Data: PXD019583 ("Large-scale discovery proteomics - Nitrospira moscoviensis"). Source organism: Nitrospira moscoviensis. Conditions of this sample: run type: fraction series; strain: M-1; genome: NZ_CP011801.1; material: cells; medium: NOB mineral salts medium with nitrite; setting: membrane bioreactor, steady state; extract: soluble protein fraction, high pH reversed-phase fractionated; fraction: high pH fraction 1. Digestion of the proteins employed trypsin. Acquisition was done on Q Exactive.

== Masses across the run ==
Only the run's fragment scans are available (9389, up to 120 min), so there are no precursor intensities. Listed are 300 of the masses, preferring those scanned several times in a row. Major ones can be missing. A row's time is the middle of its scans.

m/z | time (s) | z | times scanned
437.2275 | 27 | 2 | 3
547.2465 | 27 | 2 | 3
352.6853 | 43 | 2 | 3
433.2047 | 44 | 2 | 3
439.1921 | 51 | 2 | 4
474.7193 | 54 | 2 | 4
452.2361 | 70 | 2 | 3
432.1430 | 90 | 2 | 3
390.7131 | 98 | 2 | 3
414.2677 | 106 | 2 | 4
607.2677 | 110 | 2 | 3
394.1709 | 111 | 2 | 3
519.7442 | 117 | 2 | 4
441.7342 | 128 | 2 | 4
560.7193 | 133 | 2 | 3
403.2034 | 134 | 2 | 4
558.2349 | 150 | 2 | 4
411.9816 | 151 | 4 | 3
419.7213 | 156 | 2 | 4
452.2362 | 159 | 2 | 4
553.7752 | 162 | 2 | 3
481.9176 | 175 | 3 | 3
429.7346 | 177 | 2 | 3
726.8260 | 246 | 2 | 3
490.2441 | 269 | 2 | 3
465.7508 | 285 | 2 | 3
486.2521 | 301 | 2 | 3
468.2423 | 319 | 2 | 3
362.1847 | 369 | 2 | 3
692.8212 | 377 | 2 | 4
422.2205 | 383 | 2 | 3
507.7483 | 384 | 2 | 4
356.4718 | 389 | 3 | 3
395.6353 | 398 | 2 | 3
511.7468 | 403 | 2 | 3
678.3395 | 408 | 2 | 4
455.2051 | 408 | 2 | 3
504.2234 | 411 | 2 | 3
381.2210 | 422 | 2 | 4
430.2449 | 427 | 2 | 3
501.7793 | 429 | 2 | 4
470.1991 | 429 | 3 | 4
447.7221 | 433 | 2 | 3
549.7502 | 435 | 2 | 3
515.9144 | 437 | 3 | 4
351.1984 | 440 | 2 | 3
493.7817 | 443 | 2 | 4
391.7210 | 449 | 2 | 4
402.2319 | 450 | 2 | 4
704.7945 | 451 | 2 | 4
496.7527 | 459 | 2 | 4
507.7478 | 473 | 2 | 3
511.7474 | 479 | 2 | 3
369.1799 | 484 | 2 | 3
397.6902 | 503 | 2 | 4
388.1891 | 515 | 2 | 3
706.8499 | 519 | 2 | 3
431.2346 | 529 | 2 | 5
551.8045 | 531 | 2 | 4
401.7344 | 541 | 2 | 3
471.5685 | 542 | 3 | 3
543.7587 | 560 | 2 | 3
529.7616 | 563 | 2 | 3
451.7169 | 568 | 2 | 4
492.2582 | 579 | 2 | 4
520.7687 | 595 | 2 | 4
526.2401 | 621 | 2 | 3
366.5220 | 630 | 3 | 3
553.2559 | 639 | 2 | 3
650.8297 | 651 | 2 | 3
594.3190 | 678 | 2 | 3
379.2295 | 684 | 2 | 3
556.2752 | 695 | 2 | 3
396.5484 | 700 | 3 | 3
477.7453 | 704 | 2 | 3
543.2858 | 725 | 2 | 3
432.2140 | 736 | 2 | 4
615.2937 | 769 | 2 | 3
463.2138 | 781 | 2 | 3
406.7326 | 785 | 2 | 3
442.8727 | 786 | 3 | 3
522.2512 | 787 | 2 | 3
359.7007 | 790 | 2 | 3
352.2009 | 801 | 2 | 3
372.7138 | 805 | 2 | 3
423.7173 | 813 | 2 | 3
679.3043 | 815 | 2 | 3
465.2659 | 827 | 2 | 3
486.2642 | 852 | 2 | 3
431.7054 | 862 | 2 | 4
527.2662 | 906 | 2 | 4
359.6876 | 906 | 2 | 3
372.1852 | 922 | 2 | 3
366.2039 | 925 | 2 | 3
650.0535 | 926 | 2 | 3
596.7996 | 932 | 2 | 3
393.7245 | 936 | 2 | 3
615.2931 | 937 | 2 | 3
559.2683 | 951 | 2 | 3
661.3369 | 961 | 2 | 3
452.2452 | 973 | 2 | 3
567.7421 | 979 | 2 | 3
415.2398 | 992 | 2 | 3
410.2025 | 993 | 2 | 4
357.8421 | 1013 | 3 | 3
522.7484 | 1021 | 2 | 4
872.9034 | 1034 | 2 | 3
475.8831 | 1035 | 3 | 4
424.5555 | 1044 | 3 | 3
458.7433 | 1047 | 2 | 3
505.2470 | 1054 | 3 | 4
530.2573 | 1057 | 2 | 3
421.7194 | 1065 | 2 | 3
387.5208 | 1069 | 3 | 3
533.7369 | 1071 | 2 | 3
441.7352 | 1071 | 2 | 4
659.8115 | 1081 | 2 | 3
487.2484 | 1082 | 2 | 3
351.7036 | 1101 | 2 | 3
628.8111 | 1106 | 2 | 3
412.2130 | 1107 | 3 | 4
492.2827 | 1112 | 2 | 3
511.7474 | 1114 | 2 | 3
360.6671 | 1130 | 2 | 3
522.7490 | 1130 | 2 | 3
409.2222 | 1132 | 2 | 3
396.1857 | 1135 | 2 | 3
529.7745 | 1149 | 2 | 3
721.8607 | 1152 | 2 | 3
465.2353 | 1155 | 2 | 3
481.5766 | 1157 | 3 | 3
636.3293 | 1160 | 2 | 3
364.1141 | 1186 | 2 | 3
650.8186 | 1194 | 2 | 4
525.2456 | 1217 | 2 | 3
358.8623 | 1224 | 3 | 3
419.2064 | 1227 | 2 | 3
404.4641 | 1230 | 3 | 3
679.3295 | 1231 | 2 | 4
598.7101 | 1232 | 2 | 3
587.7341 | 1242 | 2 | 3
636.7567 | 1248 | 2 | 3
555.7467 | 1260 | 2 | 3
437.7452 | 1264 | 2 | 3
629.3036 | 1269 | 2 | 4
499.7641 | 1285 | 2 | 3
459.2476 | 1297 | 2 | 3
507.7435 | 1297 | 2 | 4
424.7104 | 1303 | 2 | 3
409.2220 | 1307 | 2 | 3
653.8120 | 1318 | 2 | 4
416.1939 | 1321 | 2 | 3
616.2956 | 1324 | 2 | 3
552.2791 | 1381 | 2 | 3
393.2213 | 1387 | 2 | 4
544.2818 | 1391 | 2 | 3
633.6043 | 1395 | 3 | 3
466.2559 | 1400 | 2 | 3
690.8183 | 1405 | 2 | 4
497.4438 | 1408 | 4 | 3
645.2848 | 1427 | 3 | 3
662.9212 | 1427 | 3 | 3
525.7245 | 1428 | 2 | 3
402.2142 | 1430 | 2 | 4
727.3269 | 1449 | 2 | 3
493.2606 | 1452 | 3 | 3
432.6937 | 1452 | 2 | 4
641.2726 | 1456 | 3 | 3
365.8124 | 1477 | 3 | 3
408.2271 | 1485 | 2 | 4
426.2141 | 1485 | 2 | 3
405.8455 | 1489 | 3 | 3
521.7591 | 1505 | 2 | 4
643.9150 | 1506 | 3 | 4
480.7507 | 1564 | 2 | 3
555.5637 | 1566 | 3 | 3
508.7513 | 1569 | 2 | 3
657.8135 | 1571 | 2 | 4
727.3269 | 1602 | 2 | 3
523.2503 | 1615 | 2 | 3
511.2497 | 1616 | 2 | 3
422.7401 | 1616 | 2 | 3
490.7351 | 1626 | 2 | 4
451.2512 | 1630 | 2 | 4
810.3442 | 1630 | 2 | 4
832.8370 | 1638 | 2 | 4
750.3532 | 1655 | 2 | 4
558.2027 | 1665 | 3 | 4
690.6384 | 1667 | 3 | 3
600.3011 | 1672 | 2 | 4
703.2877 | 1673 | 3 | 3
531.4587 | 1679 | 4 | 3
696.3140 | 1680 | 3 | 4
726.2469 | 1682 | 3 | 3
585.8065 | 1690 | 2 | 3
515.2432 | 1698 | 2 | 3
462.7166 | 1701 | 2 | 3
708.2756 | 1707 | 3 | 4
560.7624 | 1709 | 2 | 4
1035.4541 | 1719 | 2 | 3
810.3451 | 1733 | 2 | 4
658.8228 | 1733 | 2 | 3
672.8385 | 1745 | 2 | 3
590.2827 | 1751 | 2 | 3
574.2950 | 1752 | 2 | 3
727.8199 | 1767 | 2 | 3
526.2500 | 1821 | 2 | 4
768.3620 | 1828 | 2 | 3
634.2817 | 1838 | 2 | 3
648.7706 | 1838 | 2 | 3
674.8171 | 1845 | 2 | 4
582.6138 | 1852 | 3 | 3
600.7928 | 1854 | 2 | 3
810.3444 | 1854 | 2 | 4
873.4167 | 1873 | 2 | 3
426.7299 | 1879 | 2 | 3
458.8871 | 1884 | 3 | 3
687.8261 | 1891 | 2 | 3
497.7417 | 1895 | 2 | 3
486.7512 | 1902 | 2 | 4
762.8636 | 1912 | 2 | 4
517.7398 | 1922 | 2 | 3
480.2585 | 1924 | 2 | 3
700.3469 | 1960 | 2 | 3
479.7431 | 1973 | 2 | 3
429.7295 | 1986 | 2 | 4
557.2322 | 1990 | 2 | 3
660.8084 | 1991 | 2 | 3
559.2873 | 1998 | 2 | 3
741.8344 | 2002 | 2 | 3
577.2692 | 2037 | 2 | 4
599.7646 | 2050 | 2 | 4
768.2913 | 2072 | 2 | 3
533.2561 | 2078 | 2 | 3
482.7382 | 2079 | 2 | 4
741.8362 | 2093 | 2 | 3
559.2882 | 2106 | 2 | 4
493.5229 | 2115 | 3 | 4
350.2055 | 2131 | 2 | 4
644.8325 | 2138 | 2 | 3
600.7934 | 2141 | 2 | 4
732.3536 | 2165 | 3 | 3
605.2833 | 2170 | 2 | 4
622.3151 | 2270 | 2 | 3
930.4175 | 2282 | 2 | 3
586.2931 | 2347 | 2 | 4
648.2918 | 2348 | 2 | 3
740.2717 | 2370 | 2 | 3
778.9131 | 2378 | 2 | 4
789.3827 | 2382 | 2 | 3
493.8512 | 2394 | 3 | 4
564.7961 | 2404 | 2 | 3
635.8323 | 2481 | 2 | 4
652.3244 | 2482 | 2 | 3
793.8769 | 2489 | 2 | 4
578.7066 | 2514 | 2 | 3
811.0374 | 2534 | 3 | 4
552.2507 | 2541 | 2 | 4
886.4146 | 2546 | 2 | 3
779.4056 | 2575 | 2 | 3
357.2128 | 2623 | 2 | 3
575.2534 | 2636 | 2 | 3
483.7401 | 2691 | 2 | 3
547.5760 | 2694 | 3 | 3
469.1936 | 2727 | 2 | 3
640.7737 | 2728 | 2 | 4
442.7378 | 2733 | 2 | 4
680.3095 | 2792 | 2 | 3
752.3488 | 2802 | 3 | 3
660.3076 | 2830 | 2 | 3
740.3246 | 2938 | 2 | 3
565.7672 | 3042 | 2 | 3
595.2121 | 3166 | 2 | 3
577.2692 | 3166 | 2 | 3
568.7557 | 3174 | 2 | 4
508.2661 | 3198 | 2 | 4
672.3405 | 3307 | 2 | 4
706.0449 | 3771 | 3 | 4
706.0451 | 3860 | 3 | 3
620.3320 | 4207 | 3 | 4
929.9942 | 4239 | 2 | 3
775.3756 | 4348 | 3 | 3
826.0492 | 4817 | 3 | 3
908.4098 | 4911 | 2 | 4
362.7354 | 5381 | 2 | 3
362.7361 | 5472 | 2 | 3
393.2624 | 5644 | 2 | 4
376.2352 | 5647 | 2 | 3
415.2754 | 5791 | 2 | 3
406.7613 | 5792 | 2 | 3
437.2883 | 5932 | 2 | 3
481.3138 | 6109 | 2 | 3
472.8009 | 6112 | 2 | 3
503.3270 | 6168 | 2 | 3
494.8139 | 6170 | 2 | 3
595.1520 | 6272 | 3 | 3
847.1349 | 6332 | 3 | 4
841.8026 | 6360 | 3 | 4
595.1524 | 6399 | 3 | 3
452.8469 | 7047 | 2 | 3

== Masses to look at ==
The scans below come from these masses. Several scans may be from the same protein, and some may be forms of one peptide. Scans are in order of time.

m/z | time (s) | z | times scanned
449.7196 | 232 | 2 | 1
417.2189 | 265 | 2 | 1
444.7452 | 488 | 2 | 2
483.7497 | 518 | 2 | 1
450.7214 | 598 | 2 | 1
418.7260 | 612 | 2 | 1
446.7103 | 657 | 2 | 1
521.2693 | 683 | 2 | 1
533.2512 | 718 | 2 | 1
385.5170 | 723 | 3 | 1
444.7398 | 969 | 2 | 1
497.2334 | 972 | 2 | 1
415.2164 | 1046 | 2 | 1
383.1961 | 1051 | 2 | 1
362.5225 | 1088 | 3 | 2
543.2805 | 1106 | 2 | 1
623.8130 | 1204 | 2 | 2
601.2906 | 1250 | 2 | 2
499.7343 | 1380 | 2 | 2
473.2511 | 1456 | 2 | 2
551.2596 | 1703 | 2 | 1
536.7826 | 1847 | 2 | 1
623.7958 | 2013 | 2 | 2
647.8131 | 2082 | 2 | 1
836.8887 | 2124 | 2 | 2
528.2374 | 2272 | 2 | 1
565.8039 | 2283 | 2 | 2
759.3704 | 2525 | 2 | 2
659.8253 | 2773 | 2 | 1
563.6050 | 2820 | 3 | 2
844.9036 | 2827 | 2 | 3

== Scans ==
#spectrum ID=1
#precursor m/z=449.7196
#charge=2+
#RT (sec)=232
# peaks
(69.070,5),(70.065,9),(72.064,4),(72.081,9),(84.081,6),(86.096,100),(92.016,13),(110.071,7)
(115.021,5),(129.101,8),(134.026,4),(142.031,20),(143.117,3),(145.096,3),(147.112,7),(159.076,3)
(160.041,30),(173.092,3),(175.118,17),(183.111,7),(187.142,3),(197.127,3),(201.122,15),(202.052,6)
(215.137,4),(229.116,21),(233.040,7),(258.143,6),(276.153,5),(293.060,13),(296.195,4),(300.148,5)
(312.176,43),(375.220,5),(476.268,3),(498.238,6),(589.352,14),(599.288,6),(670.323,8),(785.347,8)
Call: IDATADHR
Assignment confidence: very strong, 99%
From: SMP-30/Gluconolactonase/LRE-like region domain-containing protein (NITMOv2_0667, A0A0K2G820)
Annotation:
imm(L/I) 86.10
imm(H) 110.07
internal-AT-CO 145.10
internal-AT 173.09
y1 175.12
a2 201.12
b2 229.12
y5^2+ 300.15
y2 312.18
y4 498.24
y5 599.29
y6 670.32
y7 785.35

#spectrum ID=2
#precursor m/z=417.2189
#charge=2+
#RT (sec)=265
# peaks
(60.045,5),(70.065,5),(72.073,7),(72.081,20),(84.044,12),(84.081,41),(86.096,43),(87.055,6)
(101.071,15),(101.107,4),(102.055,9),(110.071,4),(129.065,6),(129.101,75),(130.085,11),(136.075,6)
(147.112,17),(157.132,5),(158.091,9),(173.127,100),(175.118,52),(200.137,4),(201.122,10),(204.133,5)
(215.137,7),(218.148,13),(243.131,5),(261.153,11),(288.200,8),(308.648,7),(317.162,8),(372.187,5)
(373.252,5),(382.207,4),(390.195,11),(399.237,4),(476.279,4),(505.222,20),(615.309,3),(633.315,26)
Call: SIKDEGGK
Assignment confidence: very strong, 99%
From: DNA-directed RNA polymerase subunit beta' (rpoC, A0A0K2G9J9)
Annotation:
a1 60.05
imm(E-H2O) 84.04
imm(K-NH3) 84.08
imm(L/I) 86.10
imm(K) 101.11
imm(E) 102.06
y1-H2O 129.10
y1-NH3 130.09
y1 147.11
a2 173.13
b2 201.12
y2 204.13
y3 261.15
y6-NH3^2+ 308.65
y6^2+ 317.16
y4-H2O 372.19
y4 390.20
y5 505.22
y6-H2O 615.31
y6 633.32

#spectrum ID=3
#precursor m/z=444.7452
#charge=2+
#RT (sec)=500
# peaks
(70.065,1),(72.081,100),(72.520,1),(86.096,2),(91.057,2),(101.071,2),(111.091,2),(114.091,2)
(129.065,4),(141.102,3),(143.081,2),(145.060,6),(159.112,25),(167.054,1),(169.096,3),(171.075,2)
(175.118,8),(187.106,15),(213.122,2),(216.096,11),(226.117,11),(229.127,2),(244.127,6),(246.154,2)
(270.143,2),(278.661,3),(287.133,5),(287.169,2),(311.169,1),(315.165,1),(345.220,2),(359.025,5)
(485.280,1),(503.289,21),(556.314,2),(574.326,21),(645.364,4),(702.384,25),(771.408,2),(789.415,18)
Call: VSGAAGTVAR
Assignment confidence: very strong, 99%
From: DNA-directed RNA polymerase subunit beta' (rpoC, A0A0K2G9J9)
Annotation:
imm(V) 72.08
internal-GA-CO 101.07
internal-GA 129.07
internal-AA 143.08
internal-SG 145.06
a2 159.11
b2-H2O 169.10
y1 175.12
b2 187.11
internal-SGA 216.10
b3-H2O 226.12
y2-NH3 229.13
b3 244.13
y2 246.15
y6-H2O^2+ 278.66
internal-SGAA 287.13
a4 287.17
b4 315.17
y3 345.22
y5-H2O 485.28
y5 503.29
y6-H2O 556.31
y6 574.33
y7 645.36
y8 702.38
y9-H2O 771.41
y9 789.42

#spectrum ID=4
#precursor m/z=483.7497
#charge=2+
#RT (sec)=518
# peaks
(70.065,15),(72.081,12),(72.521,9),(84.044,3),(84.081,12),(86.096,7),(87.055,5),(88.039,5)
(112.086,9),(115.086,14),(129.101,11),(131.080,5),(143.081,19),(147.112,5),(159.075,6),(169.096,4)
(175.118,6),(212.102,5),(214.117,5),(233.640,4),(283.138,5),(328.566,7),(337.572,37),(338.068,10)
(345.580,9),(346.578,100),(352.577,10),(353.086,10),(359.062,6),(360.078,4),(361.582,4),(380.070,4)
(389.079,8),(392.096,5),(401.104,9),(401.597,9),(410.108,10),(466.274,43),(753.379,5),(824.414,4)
Call: AAASAEPPPR
Assignment confidence: strong, 90%
From: Lipoprotein (NITMOv2_4581, A0A0K2GJC6)
Annotation:
imm(P) 70.07
imm(E-H2O) 84.04
imm(R-NH3) 112.09
a2 115.09
b2 143.08
y1 175.12
b3 214.12
b4-H2O 283.14
y4 466.27
y7 753.38
y8 824.41

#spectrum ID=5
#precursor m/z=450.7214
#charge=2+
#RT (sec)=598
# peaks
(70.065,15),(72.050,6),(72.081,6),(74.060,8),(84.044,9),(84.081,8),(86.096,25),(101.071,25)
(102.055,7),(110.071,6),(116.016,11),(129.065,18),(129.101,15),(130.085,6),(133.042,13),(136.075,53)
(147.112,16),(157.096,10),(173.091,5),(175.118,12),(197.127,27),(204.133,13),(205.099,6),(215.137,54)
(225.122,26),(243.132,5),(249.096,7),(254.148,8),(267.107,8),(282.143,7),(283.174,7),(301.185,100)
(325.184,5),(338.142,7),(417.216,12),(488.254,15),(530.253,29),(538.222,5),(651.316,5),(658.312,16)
Call: ELGAGGDPGK
Assignment confidence: very strong, 99%
From: DNA-directed RNA polymerase subunit beta' (rpoC, A0A0K2G9J9)
Annotation:
imm(P) 70.07
imm(E-H2O) 84.04
imm(K-NH3) 84.08
imm(L/I) 86.10
internal-GA-CO 101.07
a1 102.06
internal-GA 129.07
y1-H2O 129.10
y1-NH3 130.09
y1 147.11
y2 204.13
a2 215.14
b2-H2O 225.12
b2 243.13
b3-H2O 282.14
y3-H2O 283.17
y3 301.19
y6 530.25
y8 658.31

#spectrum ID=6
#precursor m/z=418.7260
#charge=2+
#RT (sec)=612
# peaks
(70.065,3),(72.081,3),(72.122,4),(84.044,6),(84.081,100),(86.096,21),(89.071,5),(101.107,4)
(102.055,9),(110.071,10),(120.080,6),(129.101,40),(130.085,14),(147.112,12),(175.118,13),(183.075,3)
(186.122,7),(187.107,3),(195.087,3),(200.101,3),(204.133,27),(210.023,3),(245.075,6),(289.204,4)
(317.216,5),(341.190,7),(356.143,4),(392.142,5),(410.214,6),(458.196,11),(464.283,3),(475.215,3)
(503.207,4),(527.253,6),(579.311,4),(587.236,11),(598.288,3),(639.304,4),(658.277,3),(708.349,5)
Call: KEDFIGK
Assignment confidence: very strong, 99%
From: DNA-directed RNA polymerase subunit beta' (rpoC, A0A0K2G9J9)
Annotation:
imm(E-H2O) 84.04
imm(K-NH3) 84.08
imm(L/I) 86.10
a1 101.11
imm(E) 102.06
imm(F) 120.08
y1-H2O 129.10
y1-NH3 130.09
y1 147.11
y2-H2O 186.12
y2-NH3 187.11
y2 204.13
y3 317.22
b3-NH3 356.14
internal-EDF 392.14
prec-NH3^2+ 410.21
y4 464.28
b4-NH3 503.21
y5 579.31
y6 708.35

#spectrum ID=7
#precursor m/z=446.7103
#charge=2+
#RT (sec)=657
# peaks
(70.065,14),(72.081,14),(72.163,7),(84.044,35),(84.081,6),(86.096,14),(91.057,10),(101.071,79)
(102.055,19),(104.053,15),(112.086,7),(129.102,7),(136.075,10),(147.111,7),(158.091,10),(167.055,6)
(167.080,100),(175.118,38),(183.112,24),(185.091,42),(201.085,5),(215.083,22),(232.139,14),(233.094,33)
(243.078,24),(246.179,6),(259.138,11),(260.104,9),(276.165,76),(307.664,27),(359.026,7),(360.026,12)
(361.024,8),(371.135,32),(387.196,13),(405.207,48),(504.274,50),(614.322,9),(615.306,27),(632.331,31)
Call: EMQVETR
Assignment confidence: very strong, 99%
From: Carboxy-terminal-processing protease (ctpA, A0A0K2GG72)
Annotation:
imm(V) 72.08
imm(E-H2O) 84.04
imm(Q) 101.07
a1 102.06
imm(M) 104.05
imm(R-NH3) 112.09
y1-NH3 158.09
y1 175.12
a2 233.09
b2-H2O 243.08
y2-NH3 259.14
internal-MQ 260.10
y2 276.17
y5-H2O^2+ 307.66
b3-H2O 371.14
y3-H2O 387.20
y3 405.21
y4 504.27
y5-H2O 614.32
y5-NH3 615.31
y5 632.33

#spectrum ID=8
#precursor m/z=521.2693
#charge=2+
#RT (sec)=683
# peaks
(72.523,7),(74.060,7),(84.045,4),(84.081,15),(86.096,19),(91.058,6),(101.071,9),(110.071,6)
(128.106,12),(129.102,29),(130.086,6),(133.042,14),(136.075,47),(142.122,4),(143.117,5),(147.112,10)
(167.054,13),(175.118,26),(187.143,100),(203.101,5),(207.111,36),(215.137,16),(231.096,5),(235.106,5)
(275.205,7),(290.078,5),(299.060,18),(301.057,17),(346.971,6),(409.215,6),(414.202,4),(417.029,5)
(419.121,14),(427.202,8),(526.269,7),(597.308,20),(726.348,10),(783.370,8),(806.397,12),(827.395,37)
Call: TITEAVHDR
Assignment confidence: very strong, 99%
From: N-ethylmaleimide reductase (nemA, A0A0K2G676)
Annotation:
a1 74.06
imm(E-H2O) 84.05
imm(L/I) 86.10
imm(H) 110.07
y1 175.12
a2 187.14
internal-TE-CO 203.10
b2 215.14
internal-TE 231.10
y7^2+ 414.20
y3 427.20
y4 526.27
y5 597.31
y6 726.35
y7 827.40

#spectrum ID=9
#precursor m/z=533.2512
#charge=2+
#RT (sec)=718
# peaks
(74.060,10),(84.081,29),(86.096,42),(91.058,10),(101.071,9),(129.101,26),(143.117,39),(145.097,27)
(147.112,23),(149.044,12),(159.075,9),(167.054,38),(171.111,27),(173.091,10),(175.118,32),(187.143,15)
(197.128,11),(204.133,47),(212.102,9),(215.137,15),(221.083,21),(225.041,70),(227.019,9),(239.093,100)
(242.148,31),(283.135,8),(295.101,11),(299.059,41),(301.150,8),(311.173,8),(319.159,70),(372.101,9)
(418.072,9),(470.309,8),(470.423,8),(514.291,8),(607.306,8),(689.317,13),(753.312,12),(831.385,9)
Call: GIAASASGM(ox)ER
Assignment confidence: strong, 90%
From: Uridylate kinase (pyrH, A0A0K2GB29)
Annotation:
imm(L/I) 86.10
a2 143.12
b2 171.11
y1 175.12
b3 242.15
internal-AASA 301.15
y7-CH4SO 689.32
y7 753.31

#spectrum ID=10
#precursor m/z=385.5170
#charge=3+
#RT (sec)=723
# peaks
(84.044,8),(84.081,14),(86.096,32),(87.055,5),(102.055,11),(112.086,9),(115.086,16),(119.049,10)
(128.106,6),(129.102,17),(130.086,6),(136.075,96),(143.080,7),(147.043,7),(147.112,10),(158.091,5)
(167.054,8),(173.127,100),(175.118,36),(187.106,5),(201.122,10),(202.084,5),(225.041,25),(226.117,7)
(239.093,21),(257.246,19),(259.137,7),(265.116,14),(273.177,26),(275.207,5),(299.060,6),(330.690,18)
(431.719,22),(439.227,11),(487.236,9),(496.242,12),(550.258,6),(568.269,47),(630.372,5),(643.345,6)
Call: YESDDTIRR
Assignment confidence: very strong, 99%
From: Uncharacterized protein (NITMOv2_4865, A0A0K2GJV2)
Annotation:
imm(E-H2O) 84.04
imm(L/I) 86.10
imm(E) 102.06
imm(R-NH3) 112.09
imm(Y) 136.08
y1-NH3 158.09
y1 175.12
y6^3+ 259.14
a2 265.12
y4^2+ 273.18
y5^2+ 330.69
y7^2+ 431.72
y8-H2O^2+ 487.24
y8^2+ 496.24
y5-NH3 643.35

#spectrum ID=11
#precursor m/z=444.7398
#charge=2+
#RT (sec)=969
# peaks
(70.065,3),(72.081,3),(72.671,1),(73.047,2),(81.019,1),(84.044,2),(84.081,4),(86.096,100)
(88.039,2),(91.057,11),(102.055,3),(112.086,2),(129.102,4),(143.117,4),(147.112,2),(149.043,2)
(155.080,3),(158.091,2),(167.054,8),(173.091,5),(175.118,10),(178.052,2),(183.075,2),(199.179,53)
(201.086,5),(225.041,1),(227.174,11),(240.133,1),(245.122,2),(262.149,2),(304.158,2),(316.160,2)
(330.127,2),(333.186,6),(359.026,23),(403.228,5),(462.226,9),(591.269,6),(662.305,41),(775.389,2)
Call: LIAEEASR
Assignment confidence: very strong, 99%
From: histidine kinase (NITMOv2_3002, A0A0K2GFP7)
Annotation:
imm(E-H2O) 84.04
imm(L/I) 86.10
imm(E) 102.06
imm(R-NH3) 112.09
y1-NH3 158.09
internal-AE-CO 173.09
y1 175.12
internal-AE-H2O 183.08
a2 199.18
internal-AE 201.09
b2 227.17
y2-NH3 245.12
y2 262.15
y3-NH3 316.16
internal-AEE 330.13
y3 333.19
y4 462.23
y5 591.27
y6 662.31
y7 775.39

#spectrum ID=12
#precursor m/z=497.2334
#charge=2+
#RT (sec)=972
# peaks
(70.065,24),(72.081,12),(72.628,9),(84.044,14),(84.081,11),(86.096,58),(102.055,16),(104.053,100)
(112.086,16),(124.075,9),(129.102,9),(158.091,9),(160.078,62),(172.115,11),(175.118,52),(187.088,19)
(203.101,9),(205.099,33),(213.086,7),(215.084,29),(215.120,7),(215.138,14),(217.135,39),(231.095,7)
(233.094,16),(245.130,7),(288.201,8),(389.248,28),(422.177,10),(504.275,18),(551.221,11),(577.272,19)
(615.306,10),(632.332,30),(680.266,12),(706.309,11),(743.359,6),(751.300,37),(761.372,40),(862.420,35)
Call: MTEQDTIR
Assignment confidence: very strong, 99%
From: Hemerythrin-like domain-containing protein (NITMOv2_3944, A0A0K2GHI6)
Annotation:
imm(E-H2O) 84.04
imm(L/I) 86.10
imm(E) 102.06
imm(M) 104.05
imm(R-NH3) 112.09
y1-NH3 158.09
y1 175.12
internal-TE-CO 203.10
a2 205.10
internal-TE-H2O 213.09
b2-H2O 215.08
internal-TI 215.14
internal-TE 231.10
b2 233.09
y2 288.20
y3 389.25
y4 504.28
y5-NH3 615.31
y5 632.33
y6-H2O 743.36
y6 761.37
y7 862.42

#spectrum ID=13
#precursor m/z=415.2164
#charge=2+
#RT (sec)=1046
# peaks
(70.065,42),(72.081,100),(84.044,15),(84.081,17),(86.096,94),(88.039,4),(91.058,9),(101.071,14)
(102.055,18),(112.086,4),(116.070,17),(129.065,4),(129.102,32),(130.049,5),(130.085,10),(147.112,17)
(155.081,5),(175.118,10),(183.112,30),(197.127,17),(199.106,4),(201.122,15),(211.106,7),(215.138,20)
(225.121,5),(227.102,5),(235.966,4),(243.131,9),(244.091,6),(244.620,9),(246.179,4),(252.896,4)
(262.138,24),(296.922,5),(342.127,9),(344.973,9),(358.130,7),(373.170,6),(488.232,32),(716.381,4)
Call: ELVPEDK
Assignment confidence: strong, 95%
From: DNA-directed RNA polymerase subunit beta' (rpoC, A0A0K2G9J9)
Annotation:
imm(P) 70.07
imm(V) 72.08
imm(E-H2O) 84.04
imm(K-NH3) 84.08
imm(L/I) 86.10
imm(D) 88.04
a1 102.06
y1-H2O 129.10
y1-NH3 130.09
y1 147.11
internal-VP 197.13
internal-PE-CO 199.11
a2 215.14
b2-H2O 225.12
internal-PE 227.10
b2 243.13
y4^2+ 244.62
y2 262.14
internal-PED 342.13
y3-H2O 373.17
y4 488.23

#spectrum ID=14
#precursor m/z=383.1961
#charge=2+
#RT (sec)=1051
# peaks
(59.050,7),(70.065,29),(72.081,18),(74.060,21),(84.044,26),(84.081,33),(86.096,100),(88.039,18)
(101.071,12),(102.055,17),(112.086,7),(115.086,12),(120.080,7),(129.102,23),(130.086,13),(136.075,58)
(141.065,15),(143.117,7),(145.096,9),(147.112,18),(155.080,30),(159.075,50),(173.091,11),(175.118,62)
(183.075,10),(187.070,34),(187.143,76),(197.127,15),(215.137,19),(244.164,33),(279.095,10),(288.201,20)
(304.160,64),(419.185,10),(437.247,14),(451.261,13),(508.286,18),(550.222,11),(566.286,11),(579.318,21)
Call: DAAAYVR
Assignment confidence: strong, 95%
From: Ribonuclease HII (rnhB, A0A0K2GG78)
Annotation:
imm(V) 72.08
a1 88.04
imm(R-NH3) 112.09
imm(Y) 136.08
a2 159.08
y1 175.12
b2 187.07
y3 437.25
y4 508.29
y5 579.32

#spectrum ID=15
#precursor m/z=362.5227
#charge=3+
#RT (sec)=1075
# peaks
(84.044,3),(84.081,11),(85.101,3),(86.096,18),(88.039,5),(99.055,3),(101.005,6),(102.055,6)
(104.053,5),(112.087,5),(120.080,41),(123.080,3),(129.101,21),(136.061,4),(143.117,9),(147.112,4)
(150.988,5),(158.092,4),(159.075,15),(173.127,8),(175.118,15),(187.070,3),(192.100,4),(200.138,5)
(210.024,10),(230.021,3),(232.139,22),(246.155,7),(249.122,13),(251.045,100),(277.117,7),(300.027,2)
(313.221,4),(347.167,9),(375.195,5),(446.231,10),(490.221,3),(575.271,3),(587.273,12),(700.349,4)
Call: DAAKLPDEAR
Assignment confidence: very strong, 99%
From: Carboxy-terminal-processing protease (ctpA, A0A0K2GG72)
Annotation:
imm(E-H2O) 84.04
imm(K-NH3) 84.08
imm(L/I) 86.10
a1 88.04
imm(E) 102.06
imm(R-NH3) 112.09
y1-NH3 158.09
a2 159.08
y1 175.12
b2 187.07
y2 246.16
internal-AKL 313.22
y3 375.20
y4 490.22
y5 587.27
y6 700.35

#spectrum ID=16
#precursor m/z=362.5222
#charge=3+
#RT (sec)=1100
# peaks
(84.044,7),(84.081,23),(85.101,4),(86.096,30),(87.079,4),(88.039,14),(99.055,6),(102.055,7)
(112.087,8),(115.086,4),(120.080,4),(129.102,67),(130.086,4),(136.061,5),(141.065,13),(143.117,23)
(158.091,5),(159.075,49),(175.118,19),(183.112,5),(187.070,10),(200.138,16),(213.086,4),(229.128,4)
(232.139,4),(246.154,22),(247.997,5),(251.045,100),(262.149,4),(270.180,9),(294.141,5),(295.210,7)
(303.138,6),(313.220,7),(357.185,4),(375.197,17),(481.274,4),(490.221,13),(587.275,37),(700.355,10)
Same precursor as scan 15 and at about the same time. Shared peaks include scan 15's b2, y1, y2, y3, y4, y5 and y6.
Call: DAAKLPDEAR
Assignment confidence: very strong, 99%
From: Carboxy-terminal-processing protease (ctpA, A0A0K2GG72)
Annotation:
imm(E-H2O) 84.04
imm(K-NH3) 84.08
imm(L/I) 86.10
a1 88.04
imm(E) 102.06
imm(R-NH3) 112.09
y1-NH3 158.09
a2 159.08
y1 175.12
b2 187.07
internal-AK 200.14
internal-PD 213.09
y2-NH3 229.13
y2 246.15
y5^2+ 294.14
internal-AKL 313.22
y3-H2O 357.19
y3 375.20
b5-H2O 481.27
y4 490.22
y5 587.28
y6 700.36

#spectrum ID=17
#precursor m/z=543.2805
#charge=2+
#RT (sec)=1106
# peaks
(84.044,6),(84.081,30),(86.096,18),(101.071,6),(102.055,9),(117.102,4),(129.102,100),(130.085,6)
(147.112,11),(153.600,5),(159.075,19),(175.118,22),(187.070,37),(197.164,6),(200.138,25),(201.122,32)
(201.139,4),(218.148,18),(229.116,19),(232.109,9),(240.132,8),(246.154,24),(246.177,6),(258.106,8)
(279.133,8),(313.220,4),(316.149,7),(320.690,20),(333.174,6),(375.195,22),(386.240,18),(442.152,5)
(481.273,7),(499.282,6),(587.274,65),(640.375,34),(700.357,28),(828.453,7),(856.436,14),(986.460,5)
Same neutral mass as scan 15, in a different charge state. Recurring here: scan 15's b2, y1, y2, y3, y5 and y6.
Call: DAAKLPDEAR
Assignment confidence: very strong, 99%
From: Carboxy-terminal-processing protease (ctpA, A0A0K2GG72)
Annotation:
imm(E-H2O) 84.04
imm(K-NH3) 84.08
imm(L/I) 86.10
imm(E) 102.06
a2 159.08
y1 175.12
b2 187.07
y2 246.15
b3 258.11
internal-AKL 313.22
y3 375.20
b5-H2O 481.27
b5 499.28
y5 587.27
y6 700.36
y7 828.45

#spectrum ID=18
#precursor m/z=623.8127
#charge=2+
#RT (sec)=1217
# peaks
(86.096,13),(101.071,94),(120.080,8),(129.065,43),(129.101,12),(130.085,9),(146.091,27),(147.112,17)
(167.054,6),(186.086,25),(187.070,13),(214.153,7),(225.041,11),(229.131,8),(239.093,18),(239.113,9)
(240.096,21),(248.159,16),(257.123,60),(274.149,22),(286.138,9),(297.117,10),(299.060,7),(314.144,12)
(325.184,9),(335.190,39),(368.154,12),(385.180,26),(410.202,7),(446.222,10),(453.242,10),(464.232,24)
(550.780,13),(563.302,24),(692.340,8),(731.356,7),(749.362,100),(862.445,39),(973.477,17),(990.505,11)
Call: AGQQIGEVESTK
Assignment confidence: very strong, 99%
From: Glycine cleavage system H protein (gcvH, A0A0K2GBJ0)
Annotation:
imm(L/I) 86.10
a2 101.07
b2 129.07
y1-H2O 129.10
y1-NH3 130.09
y1 147.11
internal-GQ 186.09
internal-GE 187.07
b3-H2O 239.11
b3-NH3 240.10
y2 248.16
b3 257.12
internal-GEV 286.14
internal-GQQ 314.14
y3 335.19
b4-NH3 368.15
b4 385.18
y4-H2O 446.22
y4 464.23
y10-H2O^2+ 550.78
y5 563.30
y6 692.34
y7-H2O 731.36
y7 749.36
y8 862.45
y9-NH3 973.48
y9 990.51

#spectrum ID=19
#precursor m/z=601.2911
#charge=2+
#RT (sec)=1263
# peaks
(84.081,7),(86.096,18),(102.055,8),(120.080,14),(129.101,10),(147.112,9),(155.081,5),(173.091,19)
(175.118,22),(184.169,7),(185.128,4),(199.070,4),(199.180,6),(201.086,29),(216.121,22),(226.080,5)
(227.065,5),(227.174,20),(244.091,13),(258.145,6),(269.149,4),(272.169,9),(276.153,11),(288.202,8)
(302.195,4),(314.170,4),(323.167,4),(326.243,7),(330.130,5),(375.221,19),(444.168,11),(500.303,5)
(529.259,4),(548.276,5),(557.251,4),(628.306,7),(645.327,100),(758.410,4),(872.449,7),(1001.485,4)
Call: AEENIPSASQR
Assignment confidence: very strong, 99%
From: RNA polymerase, sigma-54 (Sigma N) factor (rpoN, A0A0K2G9L8)
Annotation:
imm(L/I) 86.10
imm(E) 102.06
a2 173.09
y1 175.12
b2 201.09
internal-EN-H2O 226.08
internal-EN 244.09
y6^2+ 323.17
b3 330.13
b4 444.17
a5 529.26
y5 548.28
b5 557.25
y6-NH3 628.31
y6 645.33
y7 758.41
y8 872.45
y9 1001.49

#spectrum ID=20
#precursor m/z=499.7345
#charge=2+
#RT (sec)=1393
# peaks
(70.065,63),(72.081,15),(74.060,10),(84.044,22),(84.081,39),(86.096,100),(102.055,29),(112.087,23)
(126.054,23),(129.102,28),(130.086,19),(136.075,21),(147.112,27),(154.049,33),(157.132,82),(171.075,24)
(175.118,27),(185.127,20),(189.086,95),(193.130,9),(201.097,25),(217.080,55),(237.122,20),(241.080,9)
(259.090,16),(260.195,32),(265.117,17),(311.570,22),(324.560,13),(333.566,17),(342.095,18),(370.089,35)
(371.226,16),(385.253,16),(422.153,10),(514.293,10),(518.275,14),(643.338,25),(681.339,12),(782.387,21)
Call: SETYEELK
Assignment confidence: very strong, 99%
From: Carboxy-terminal-processing protease (ctpA, A0A0K2GG72)
Annotation:
imm(T) 74.06
imm(E-H2O) 84.04
imm(K-NH3) 84.08
imm(L/I) 86.10
imm(E) 102.06
y1-H2O 129.10
y1-NH3 130.09
imm(Y) 136.08
y1 147.11
a2 189.09
b2 217.08
y2 260.20
y3-H2O 371.23
internal-YEE 422.15
y4 518.28
y5 681.34
y6 782.39

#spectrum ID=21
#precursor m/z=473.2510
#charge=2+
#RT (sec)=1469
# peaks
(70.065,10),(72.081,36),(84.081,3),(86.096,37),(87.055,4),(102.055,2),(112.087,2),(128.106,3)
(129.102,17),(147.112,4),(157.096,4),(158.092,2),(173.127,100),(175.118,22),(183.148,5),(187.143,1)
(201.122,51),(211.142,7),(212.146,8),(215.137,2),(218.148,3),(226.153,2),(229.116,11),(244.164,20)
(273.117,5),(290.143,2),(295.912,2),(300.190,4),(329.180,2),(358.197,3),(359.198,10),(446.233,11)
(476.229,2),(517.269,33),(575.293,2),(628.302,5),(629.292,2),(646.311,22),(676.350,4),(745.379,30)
Call: SIVEAGVDR
Assignment confidence: very strong, 99%
From: DNA-directed RNA polymerase subunit beta' (rpoC, A0A0K2G9J9)
Annotation:
imm(V) 72.08
imm(L/I) 86.10
imm(E) 102.06
imm(R-NH3) 112.09
internal-GV-CO 129.10
internal-GV 157.10
y1-NH3 158.09
a2 173.13
y1 175.12
b2 201.12
internal-VE 229.12
y2-NH3 273.12
y2 290.14
b3 300.19
y4 446.23
y5 517.27
y6-H2O 628.30
y6 646.31
y7 745.38

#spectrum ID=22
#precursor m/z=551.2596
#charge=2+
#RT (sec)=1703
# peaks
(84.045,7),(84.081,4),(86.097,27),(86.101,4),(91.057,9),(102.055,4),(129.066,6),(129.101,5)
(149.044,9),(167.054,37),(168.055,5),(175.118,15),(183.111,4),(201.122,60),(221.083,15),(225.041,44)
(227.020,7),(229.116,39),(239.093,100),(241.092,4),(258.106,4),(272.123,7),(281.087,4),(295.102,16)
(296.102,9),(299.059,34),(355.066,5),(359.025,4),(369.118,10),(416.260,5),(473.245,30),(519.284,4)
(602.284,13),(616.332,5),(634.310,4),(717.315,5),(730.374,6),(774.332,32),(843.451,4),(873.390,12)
Call: DLVGDEPGGSR
Assignment confidence: very strong, 99%
From: histidine kinase (NITMOv2_3002, A0A0K2GFP7)
Annotation:
imm(E-H2O) 84.05
imm(L/I) 86.10
imm(E) 102.06
y1 175.12
a2 201.12
b2 229.12
internal-VGD 272.12
y5 473.25
y6 602.28
y7 717.32
y8 774.33

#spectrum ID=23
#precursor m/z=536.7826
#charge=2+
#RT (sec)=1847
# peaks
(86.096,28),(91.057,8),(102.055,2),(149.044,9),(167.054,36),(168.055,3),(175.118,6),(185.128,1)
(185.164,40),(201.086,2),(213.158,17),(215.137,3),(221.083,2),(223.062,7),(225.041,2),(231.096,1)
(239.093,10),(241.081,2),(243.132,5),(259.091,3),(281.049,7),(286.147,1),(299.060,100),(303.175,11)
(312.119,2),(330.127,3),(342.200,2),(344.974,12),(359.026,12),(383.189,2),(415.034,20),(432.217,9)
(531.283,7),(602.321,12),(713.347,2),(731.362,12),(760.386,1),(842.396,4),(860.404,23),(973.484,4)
Call: VLEEAVEGAR
Assignment confidence: very strong, 99%
From: General secretion pathway protein F (gspF, A0A0K2GC48)
Annotation:
imm(L/I) 86.10
imm(E) 102.06
y1 175.12
a2 185.16
internal-EA 201.09
b2 213.16
internal-LE-CO 215.14
internal-EE-CO 231.10
internal-EE-H2O 241.08
internal-LE 243.13
internal-EE 259.09
y3-NH3 286.15
y3 303.18
internal-EEA-H2O 312.12
internal-EEA 330.13
b3 342.20
y4 432.22
y5 531.28
y6 602.32
y7-H2O 713.35
y7 731.36
y8-H2O 842.40
y8 860.40
y9 973.48

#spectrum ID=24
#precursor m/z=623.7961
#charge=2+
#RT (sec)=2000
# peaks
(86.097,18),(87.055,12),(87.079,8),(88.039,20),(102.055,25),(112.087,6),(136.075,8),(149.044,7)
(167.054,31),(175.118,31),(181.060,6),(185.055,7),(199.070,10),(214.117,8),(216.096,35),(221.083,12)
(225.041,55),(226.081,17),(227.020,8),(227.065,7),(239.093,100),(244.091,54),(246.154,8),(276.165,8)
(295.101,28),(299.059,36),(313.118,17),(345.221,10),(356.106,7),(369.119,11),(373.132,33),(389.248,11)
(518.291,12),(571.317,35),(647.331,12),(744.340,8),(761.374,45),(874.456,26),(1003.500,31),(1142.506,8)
Call: NEEINEELTR
Assignment confidence: very strong, 99%
From: DNA-directed RNA polymerase subunit beta' (rpoC, A0A0K2G9J9)
Annotation:
imm(L/I) 86.10
a1 87.06
imm(E) 102.06
imm(R-NH3) 112.09
y1 175.12
a2 216.10
b2-H2O 226.08
b2-NH3 227.07
b2 244.09
y2 276.17
b3-NH3 356.11
b3 373.13
y3 389.25
y4 518.29
y5 647.33
y6-NH3 744.34
y6 761.37
y7 874.46
y8 1003.50

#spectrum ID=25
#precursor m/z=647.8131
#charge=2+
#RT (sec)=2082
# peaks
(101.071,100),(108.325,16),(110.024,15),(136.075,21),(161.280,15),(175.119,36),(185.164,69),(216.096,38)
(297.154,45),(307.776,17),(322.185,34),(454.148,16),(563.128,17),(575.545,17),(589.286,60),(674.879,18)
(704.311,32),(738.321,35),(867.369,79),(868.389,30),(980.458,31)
Call: VSQIYDGEVER
Assignment confidence: very strong, 99%
From: General secretion pathway protein F (gspF, A0A0K2GC48)
Annotation:
imm(Q) 101.07
imm(Y) 136.08
y1 175.12
internal-SQ 216.10
b3-H2O 297.15
y5 589.29
y6 704.31
y7 867.37
y8 980.46

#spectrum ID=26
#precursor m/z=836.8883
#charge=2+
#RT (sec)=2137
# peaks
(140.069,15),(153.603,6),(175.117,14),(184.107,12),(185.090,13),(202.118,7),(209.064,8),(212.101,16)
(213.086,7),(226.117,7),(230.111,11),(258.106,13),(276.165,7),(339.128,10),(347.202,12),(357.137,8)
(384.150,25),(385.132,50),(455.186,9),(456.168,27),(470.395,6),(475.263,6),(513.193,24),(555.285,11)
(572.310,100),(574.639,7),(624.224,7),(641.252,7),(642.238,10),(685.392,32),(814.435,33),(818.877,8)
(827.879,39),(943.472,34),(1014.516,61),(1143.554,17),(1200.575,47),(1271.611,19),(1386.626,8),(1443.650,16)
Call: QTGDAGEAEELPQATR
Assignment confidence: very strong, 99%
From: histidine kinase (NITMOv2_3002, A0A0K2GFP7)
Annotation:
y1 175.12
a2 202.12
b2-H2O 212.10
b2-NH3 213.09
internal-PQ 226.12
b2 230.11
internal-AGE 258.11
y2 276.17
y3 347.20
b4-H2O 384.15
b4-NH3 385.13
b5-H2O 455.19
b5-NH3 456.17
y4 475.26
b6-NH3 513.19
y5-NH3 555.29
y5 572.31
b7-H2O 641.25
b7-NH3 642.24
y6 685.39
y7 814.44
prec-H2O^2+ 827.88
y8 943.47
y9 1014.52
y10 1143.55
y11 1200.58
y12 1271.61
y13 1386.63
y14 1443.65

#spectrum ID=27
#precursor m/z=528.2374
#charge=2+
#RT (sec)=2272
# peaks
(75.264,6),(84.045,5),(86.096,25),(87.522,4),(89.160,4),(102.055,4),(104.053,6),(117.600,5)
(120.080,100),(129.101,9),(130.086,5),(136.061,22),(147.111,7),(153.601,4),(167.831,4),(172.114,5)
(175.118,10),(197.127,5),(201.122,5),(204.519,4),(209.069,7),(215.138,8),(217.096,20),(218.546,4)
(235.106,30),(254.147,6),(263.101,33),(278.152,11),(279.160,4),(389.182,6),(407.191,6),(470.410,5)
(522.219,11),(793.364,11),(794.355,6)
Call: FDATVDEMK
Assignment confidence: very strong, 99%
From: Putative Oxidoreductase, GFO/IDH/MOCA family (NITMOv2_2240, A0A0K2GCG9)
Annotation:
imm(E-H2O) 84.05
imm(E) 102.06
imm(M) 104.05
imm(F) 120.08
y1-H2O 129.10
y1-NH3 130.09
y1 147.11
internal-TV 201.12
a2 235.11
b2 263.10
y2 278.15
y3-H2O 389.18
y3 407.19
y4 522.22
y7 793.36

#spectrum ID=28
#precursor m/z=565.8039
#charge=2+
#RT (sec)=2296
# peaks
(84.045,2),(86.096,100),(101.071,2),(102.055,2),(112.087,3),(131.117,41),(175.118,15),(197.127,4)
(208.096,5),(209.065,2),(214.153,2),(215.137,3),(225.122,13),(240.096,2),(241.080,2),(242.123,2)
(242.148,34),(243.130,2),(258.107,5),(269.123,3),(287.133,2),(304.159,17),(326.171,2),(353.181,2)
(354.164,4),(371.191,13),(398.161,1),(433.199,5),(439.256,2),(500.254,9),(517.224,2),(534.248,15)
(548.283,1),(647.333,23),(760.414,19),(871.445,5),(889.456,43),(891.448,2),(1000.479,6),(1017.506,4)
Call: LQEILTEER
Assignment confidence: very strong, 99%
From: ATP phosphoribosyltransferase regulatory subunit (hisZ, A0A0K2GGU9)
Annotation:
imm(E-H2O) 84.05
imm(L/I) 86.10
imm(Q) 101.07
imm(E) 102.06
imm(R-NH3) 112.09
y1 175.12
internal-LT-H2O 197.13
a2 214.15
internal-LT 215.14
b2-NH3 225.12
internal-QE-H2O 240.10
b2 242.15
internal-QE 258.11
y2-NH3 287.13
y2 304.16
b3-H2O 353.18
b3-NH3 354.16
b3 371.19
y3 433.20
y8-H2O^2+ 500.25
y4-NH3 517.22
y4 534.25
y5 647.33
y6 760.41
y7-H2O 871.45
y7 889.46
y8-NH3 1000.48
y8 1017.51

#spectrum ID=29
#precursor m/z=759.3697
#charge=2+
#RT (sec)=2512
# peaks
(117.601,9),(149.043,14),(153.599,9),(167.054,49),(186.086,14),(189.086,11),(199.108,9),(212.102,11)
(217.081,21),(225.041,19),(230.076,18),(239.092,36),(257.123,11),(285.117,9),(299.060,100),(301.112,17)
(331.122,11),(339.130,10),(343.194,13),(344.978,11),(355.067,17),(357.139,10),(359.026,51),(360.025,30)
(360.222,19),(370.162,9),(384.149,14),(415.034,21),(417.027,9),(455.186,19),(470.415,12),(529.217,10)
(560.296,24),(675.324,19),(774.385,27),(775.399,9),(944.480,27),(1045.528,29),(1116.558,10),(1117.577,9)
Call: TDGGAATGIVDAENVK
Assignment confidence: strong, 90%
From: General secretion pathway protein F (gspF, A0A0K2GC48)
Annotation:
internal-GGA 186.09
a2 189.09
b2 217.08
internal-DGG 230.08
internal-GGAA 257.12
internal-DGGA 301.11
b4 331.12
y3-NH3 343.19
y3 360.22
b5-H2O 384.15
b6-H2O 455.19
y5 560.30
y6 675.32
y7 774.39
y9 944.48
y10 1045.53
y11 1116.56

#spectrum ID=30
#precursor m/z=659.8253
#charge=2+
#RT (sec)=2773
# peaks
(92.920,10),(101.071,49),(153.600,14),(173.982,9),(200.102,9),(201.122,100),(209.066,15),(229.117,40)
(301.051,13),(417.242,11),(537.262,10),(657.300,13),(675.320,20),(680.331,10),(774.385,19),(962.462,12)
Call: DLQSTVEEAQAK
Assignment confidence: strong, 90%
From: Putative Heavy metal efflux pump, CzcA family, Acriflavine resistance protein B (NITMOv2_2410, A0A0K2GCY9)
Annotation:
internal-AQ 200.10
a2 201.12
b2 229.12
y4 417.24
y6-H2O 657.30
y6 675.32
y7 774.39
y9 962.46

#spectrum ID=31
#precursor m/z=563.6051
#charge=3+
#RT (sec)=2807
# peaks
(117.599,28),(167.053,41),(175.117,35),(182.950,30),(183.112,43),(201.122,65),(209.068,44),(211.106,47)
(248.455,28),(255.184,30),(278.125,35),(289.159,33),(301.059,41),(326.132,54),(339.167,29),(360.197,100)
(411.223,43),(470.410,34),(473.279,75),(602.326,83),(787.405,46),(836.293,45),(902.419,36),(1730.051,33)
Call: EVDITTQDGQELANR
Assignment confidence: strong, 90%
From: Putative Thioredoxin (NITMOv2_2266, A0A0K2GDI8)
Annotation:
y1 175.12
a2 201.12
b2-H2O 211.11
y2 289.16
b3-H2O 326.13
y3 360.20
y4 473.28
y5 602.33
y7 787.41
b8 902.42

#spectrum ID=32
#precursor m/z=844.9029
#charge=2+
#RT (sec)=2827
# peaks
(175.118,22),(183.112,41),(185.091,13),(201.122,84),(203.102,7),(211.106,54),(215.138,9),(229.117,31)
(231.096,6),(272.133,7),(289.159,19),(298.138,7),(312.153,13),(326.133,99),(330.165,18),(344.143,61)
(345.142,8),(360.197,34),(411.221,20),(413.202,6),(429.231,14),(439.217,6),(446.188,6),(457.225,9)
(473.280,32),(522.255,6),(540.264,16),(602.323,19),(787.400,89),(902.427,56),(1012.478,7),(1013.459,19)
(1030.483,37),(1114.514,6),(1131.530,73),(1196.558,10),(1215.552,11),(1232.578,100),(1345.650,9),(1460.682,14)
Same neutral mass as scan 31, at another charge and at about the same time. Recurring here: that scan's y1, y2, y3, y4, y5 and y7.
Call: EVDITTQDGQELANR
Assignment confidence: very strong, 99%
From: Putative Thioredoxin (NITMOv2_2266, A0A0K2GDI8)
Annotation:
y1 175.12
internal-TT-H2O 185.09
a2 201.12
internal-TT 203.10
b2-H2O 211.11
internal-IT 215.14
b2 229.12
y2-NH3 272.13
y2 289.16
internal-DIT-H2O 312.15
b3-H2O 326.13
internal-DIT 330.17
b3 344.14
y3 360.20
a4 429.23
b4-H2O 439.22
internal-TTQD 446.19
b4 457.23
y4 473.28
b5-H2O 540.26
y5 602.32
y7 787.40
y8 902.43
y9-H2O 1012.48
y9-NH3 1013.46
y9 1030.48
y10-NH3 1114.51
y10 1131.53
y11-NH3 1215.55
y11 1232.58
y12 1345.65
y13 1460.68

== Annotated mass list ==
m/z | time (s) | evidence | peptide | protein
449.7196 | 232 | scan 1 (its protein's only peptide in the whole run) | IDATADHR | SMP-30/Gluconolactonase/LRE-like region domain-containing protein (A0A0K2G820) (rests on one peptide)
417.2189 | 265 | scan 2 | SIKDEGGK | rpoC
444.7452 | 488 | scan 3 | VSGAAGTVAR | rpoC
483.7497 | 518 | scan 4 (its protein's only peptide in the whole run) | AAASAEPPPR | Lipoprotein (A0A0K2GJC6) (rests on one peptide)
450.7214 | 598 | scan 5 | ELGAGGDPGK | rpoC
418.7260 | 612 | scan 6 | KEDFIGK | rpoC
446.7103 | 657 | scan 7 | EMQVETR | ctpA
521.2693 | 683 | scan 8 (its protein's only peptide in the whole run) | TITEAVHDR | nemA (rests on one peptide)
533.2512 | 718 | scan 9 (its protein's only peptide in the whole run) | GIAASASGM(ox)ER | pyrH (rests on one peptide)
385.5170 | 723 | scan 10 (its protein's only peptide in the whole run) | YESDDTIRR | Uncharacterized protein (A0A0K2GJV2) (rests on one peptide)
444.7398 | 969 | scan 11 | LIAEEASR | histidine kinase (A0A0K2GFP7)
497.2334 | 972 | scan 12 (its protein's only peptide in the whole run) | MTEQDTIR | Hemerythrin-like domain-containing protein (A0A0K2GHI6) (rests on one peptide)
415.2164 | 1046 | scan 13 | ELVPEDK | rpoC
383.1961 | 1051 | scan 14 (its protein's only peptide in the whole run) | DAAAYVR | rnhB (rests on one peptide)
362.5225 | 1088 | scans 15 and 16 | DAAKLPDEAR | ctpA
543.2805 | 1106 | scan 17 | DAAKLPDEAR | ctpA
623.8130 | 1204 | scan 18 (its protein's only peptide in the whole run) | AGQQIGEVESTK | gcvH (rests on one peptide)
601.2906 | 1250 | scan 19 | AEENIPSASQR | rpoN
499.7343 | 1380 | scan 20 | SETYEELK | ctpA
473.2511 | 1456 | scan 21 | SIVEAGVDR | rpoC
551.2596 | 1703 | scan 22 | DLVGDEPGGSR | histidine kinase (A0A0K2GFP7)
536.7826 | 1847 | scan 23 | VLEEAVEGAR | gspF
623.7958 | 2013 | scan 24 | NEEINEELTR | rpoC
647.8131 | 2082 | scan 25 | VSQIYDGEVER | gspF
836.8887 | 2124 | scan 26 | QTGDAGEAEELPQATR | histidine kinase (A0A0K2GFP7)
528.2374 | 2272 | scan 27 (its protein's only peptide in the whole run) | FDATVDEMK | Putative Oxidoreductase, GFO/IDH/MOCA family (A0A0K2GCG9) (rests on one peptide)
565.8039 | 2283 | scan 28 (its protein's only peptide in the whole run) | LQEILTEER | hisZ (rests on one peptide)
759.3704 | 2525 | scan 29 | TDGGAATGIVDAENVK | gspF
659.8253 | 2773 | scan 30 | DLQSTVEEAQAK | Putative Heavy metal efflux pump, CzcA family, Acriflavine resistance protein B (A0A0K2GCY9)
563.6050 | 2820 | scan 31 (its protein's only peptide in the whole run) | EVDITTQDGQELANR | Putative Thioredoxin (A0A0K2GDI8) (rests on one peptide)
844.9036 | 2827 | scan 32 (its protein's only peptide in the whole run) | EVDITTQDGQELANR | Putative Thioredoxin (A0A0K2GDI8) (rests on one peptide)

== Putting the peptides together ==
- Scans 2, 3, 5, 6, 13, 21 and 24: 7 peptides of DNA-directed RNA polymerase subunit beta' (rpoC, A0A0K2G9J9). These scans cover residues 158-164, 638-644, 688-697, 843-861, 1068-1075 and 1079-1088 of its 1395 residues.
- Scans 7, 15, 16, 17 and 20: 3 peptides of Carboxy-terminal-processing protease (ctpA, A0A0K2GG72). These scans cover residues 37-44, 92-98 and 390-399 of its 442 residues.
- Scans 11, 22 and 26: 3 peptides of histidine kinase (NITMOv2_3002, A0A0K2GFP7). These scans cover residues 53-79 and 488-495 of its 667 residues.
- Scans 23, 25 and 29: 3 peptides of General secretion pathway protein F (gspF, A0A0K2GC48). These scans cover residues 11-26, 308-317 and 360-370 of its 410 residues.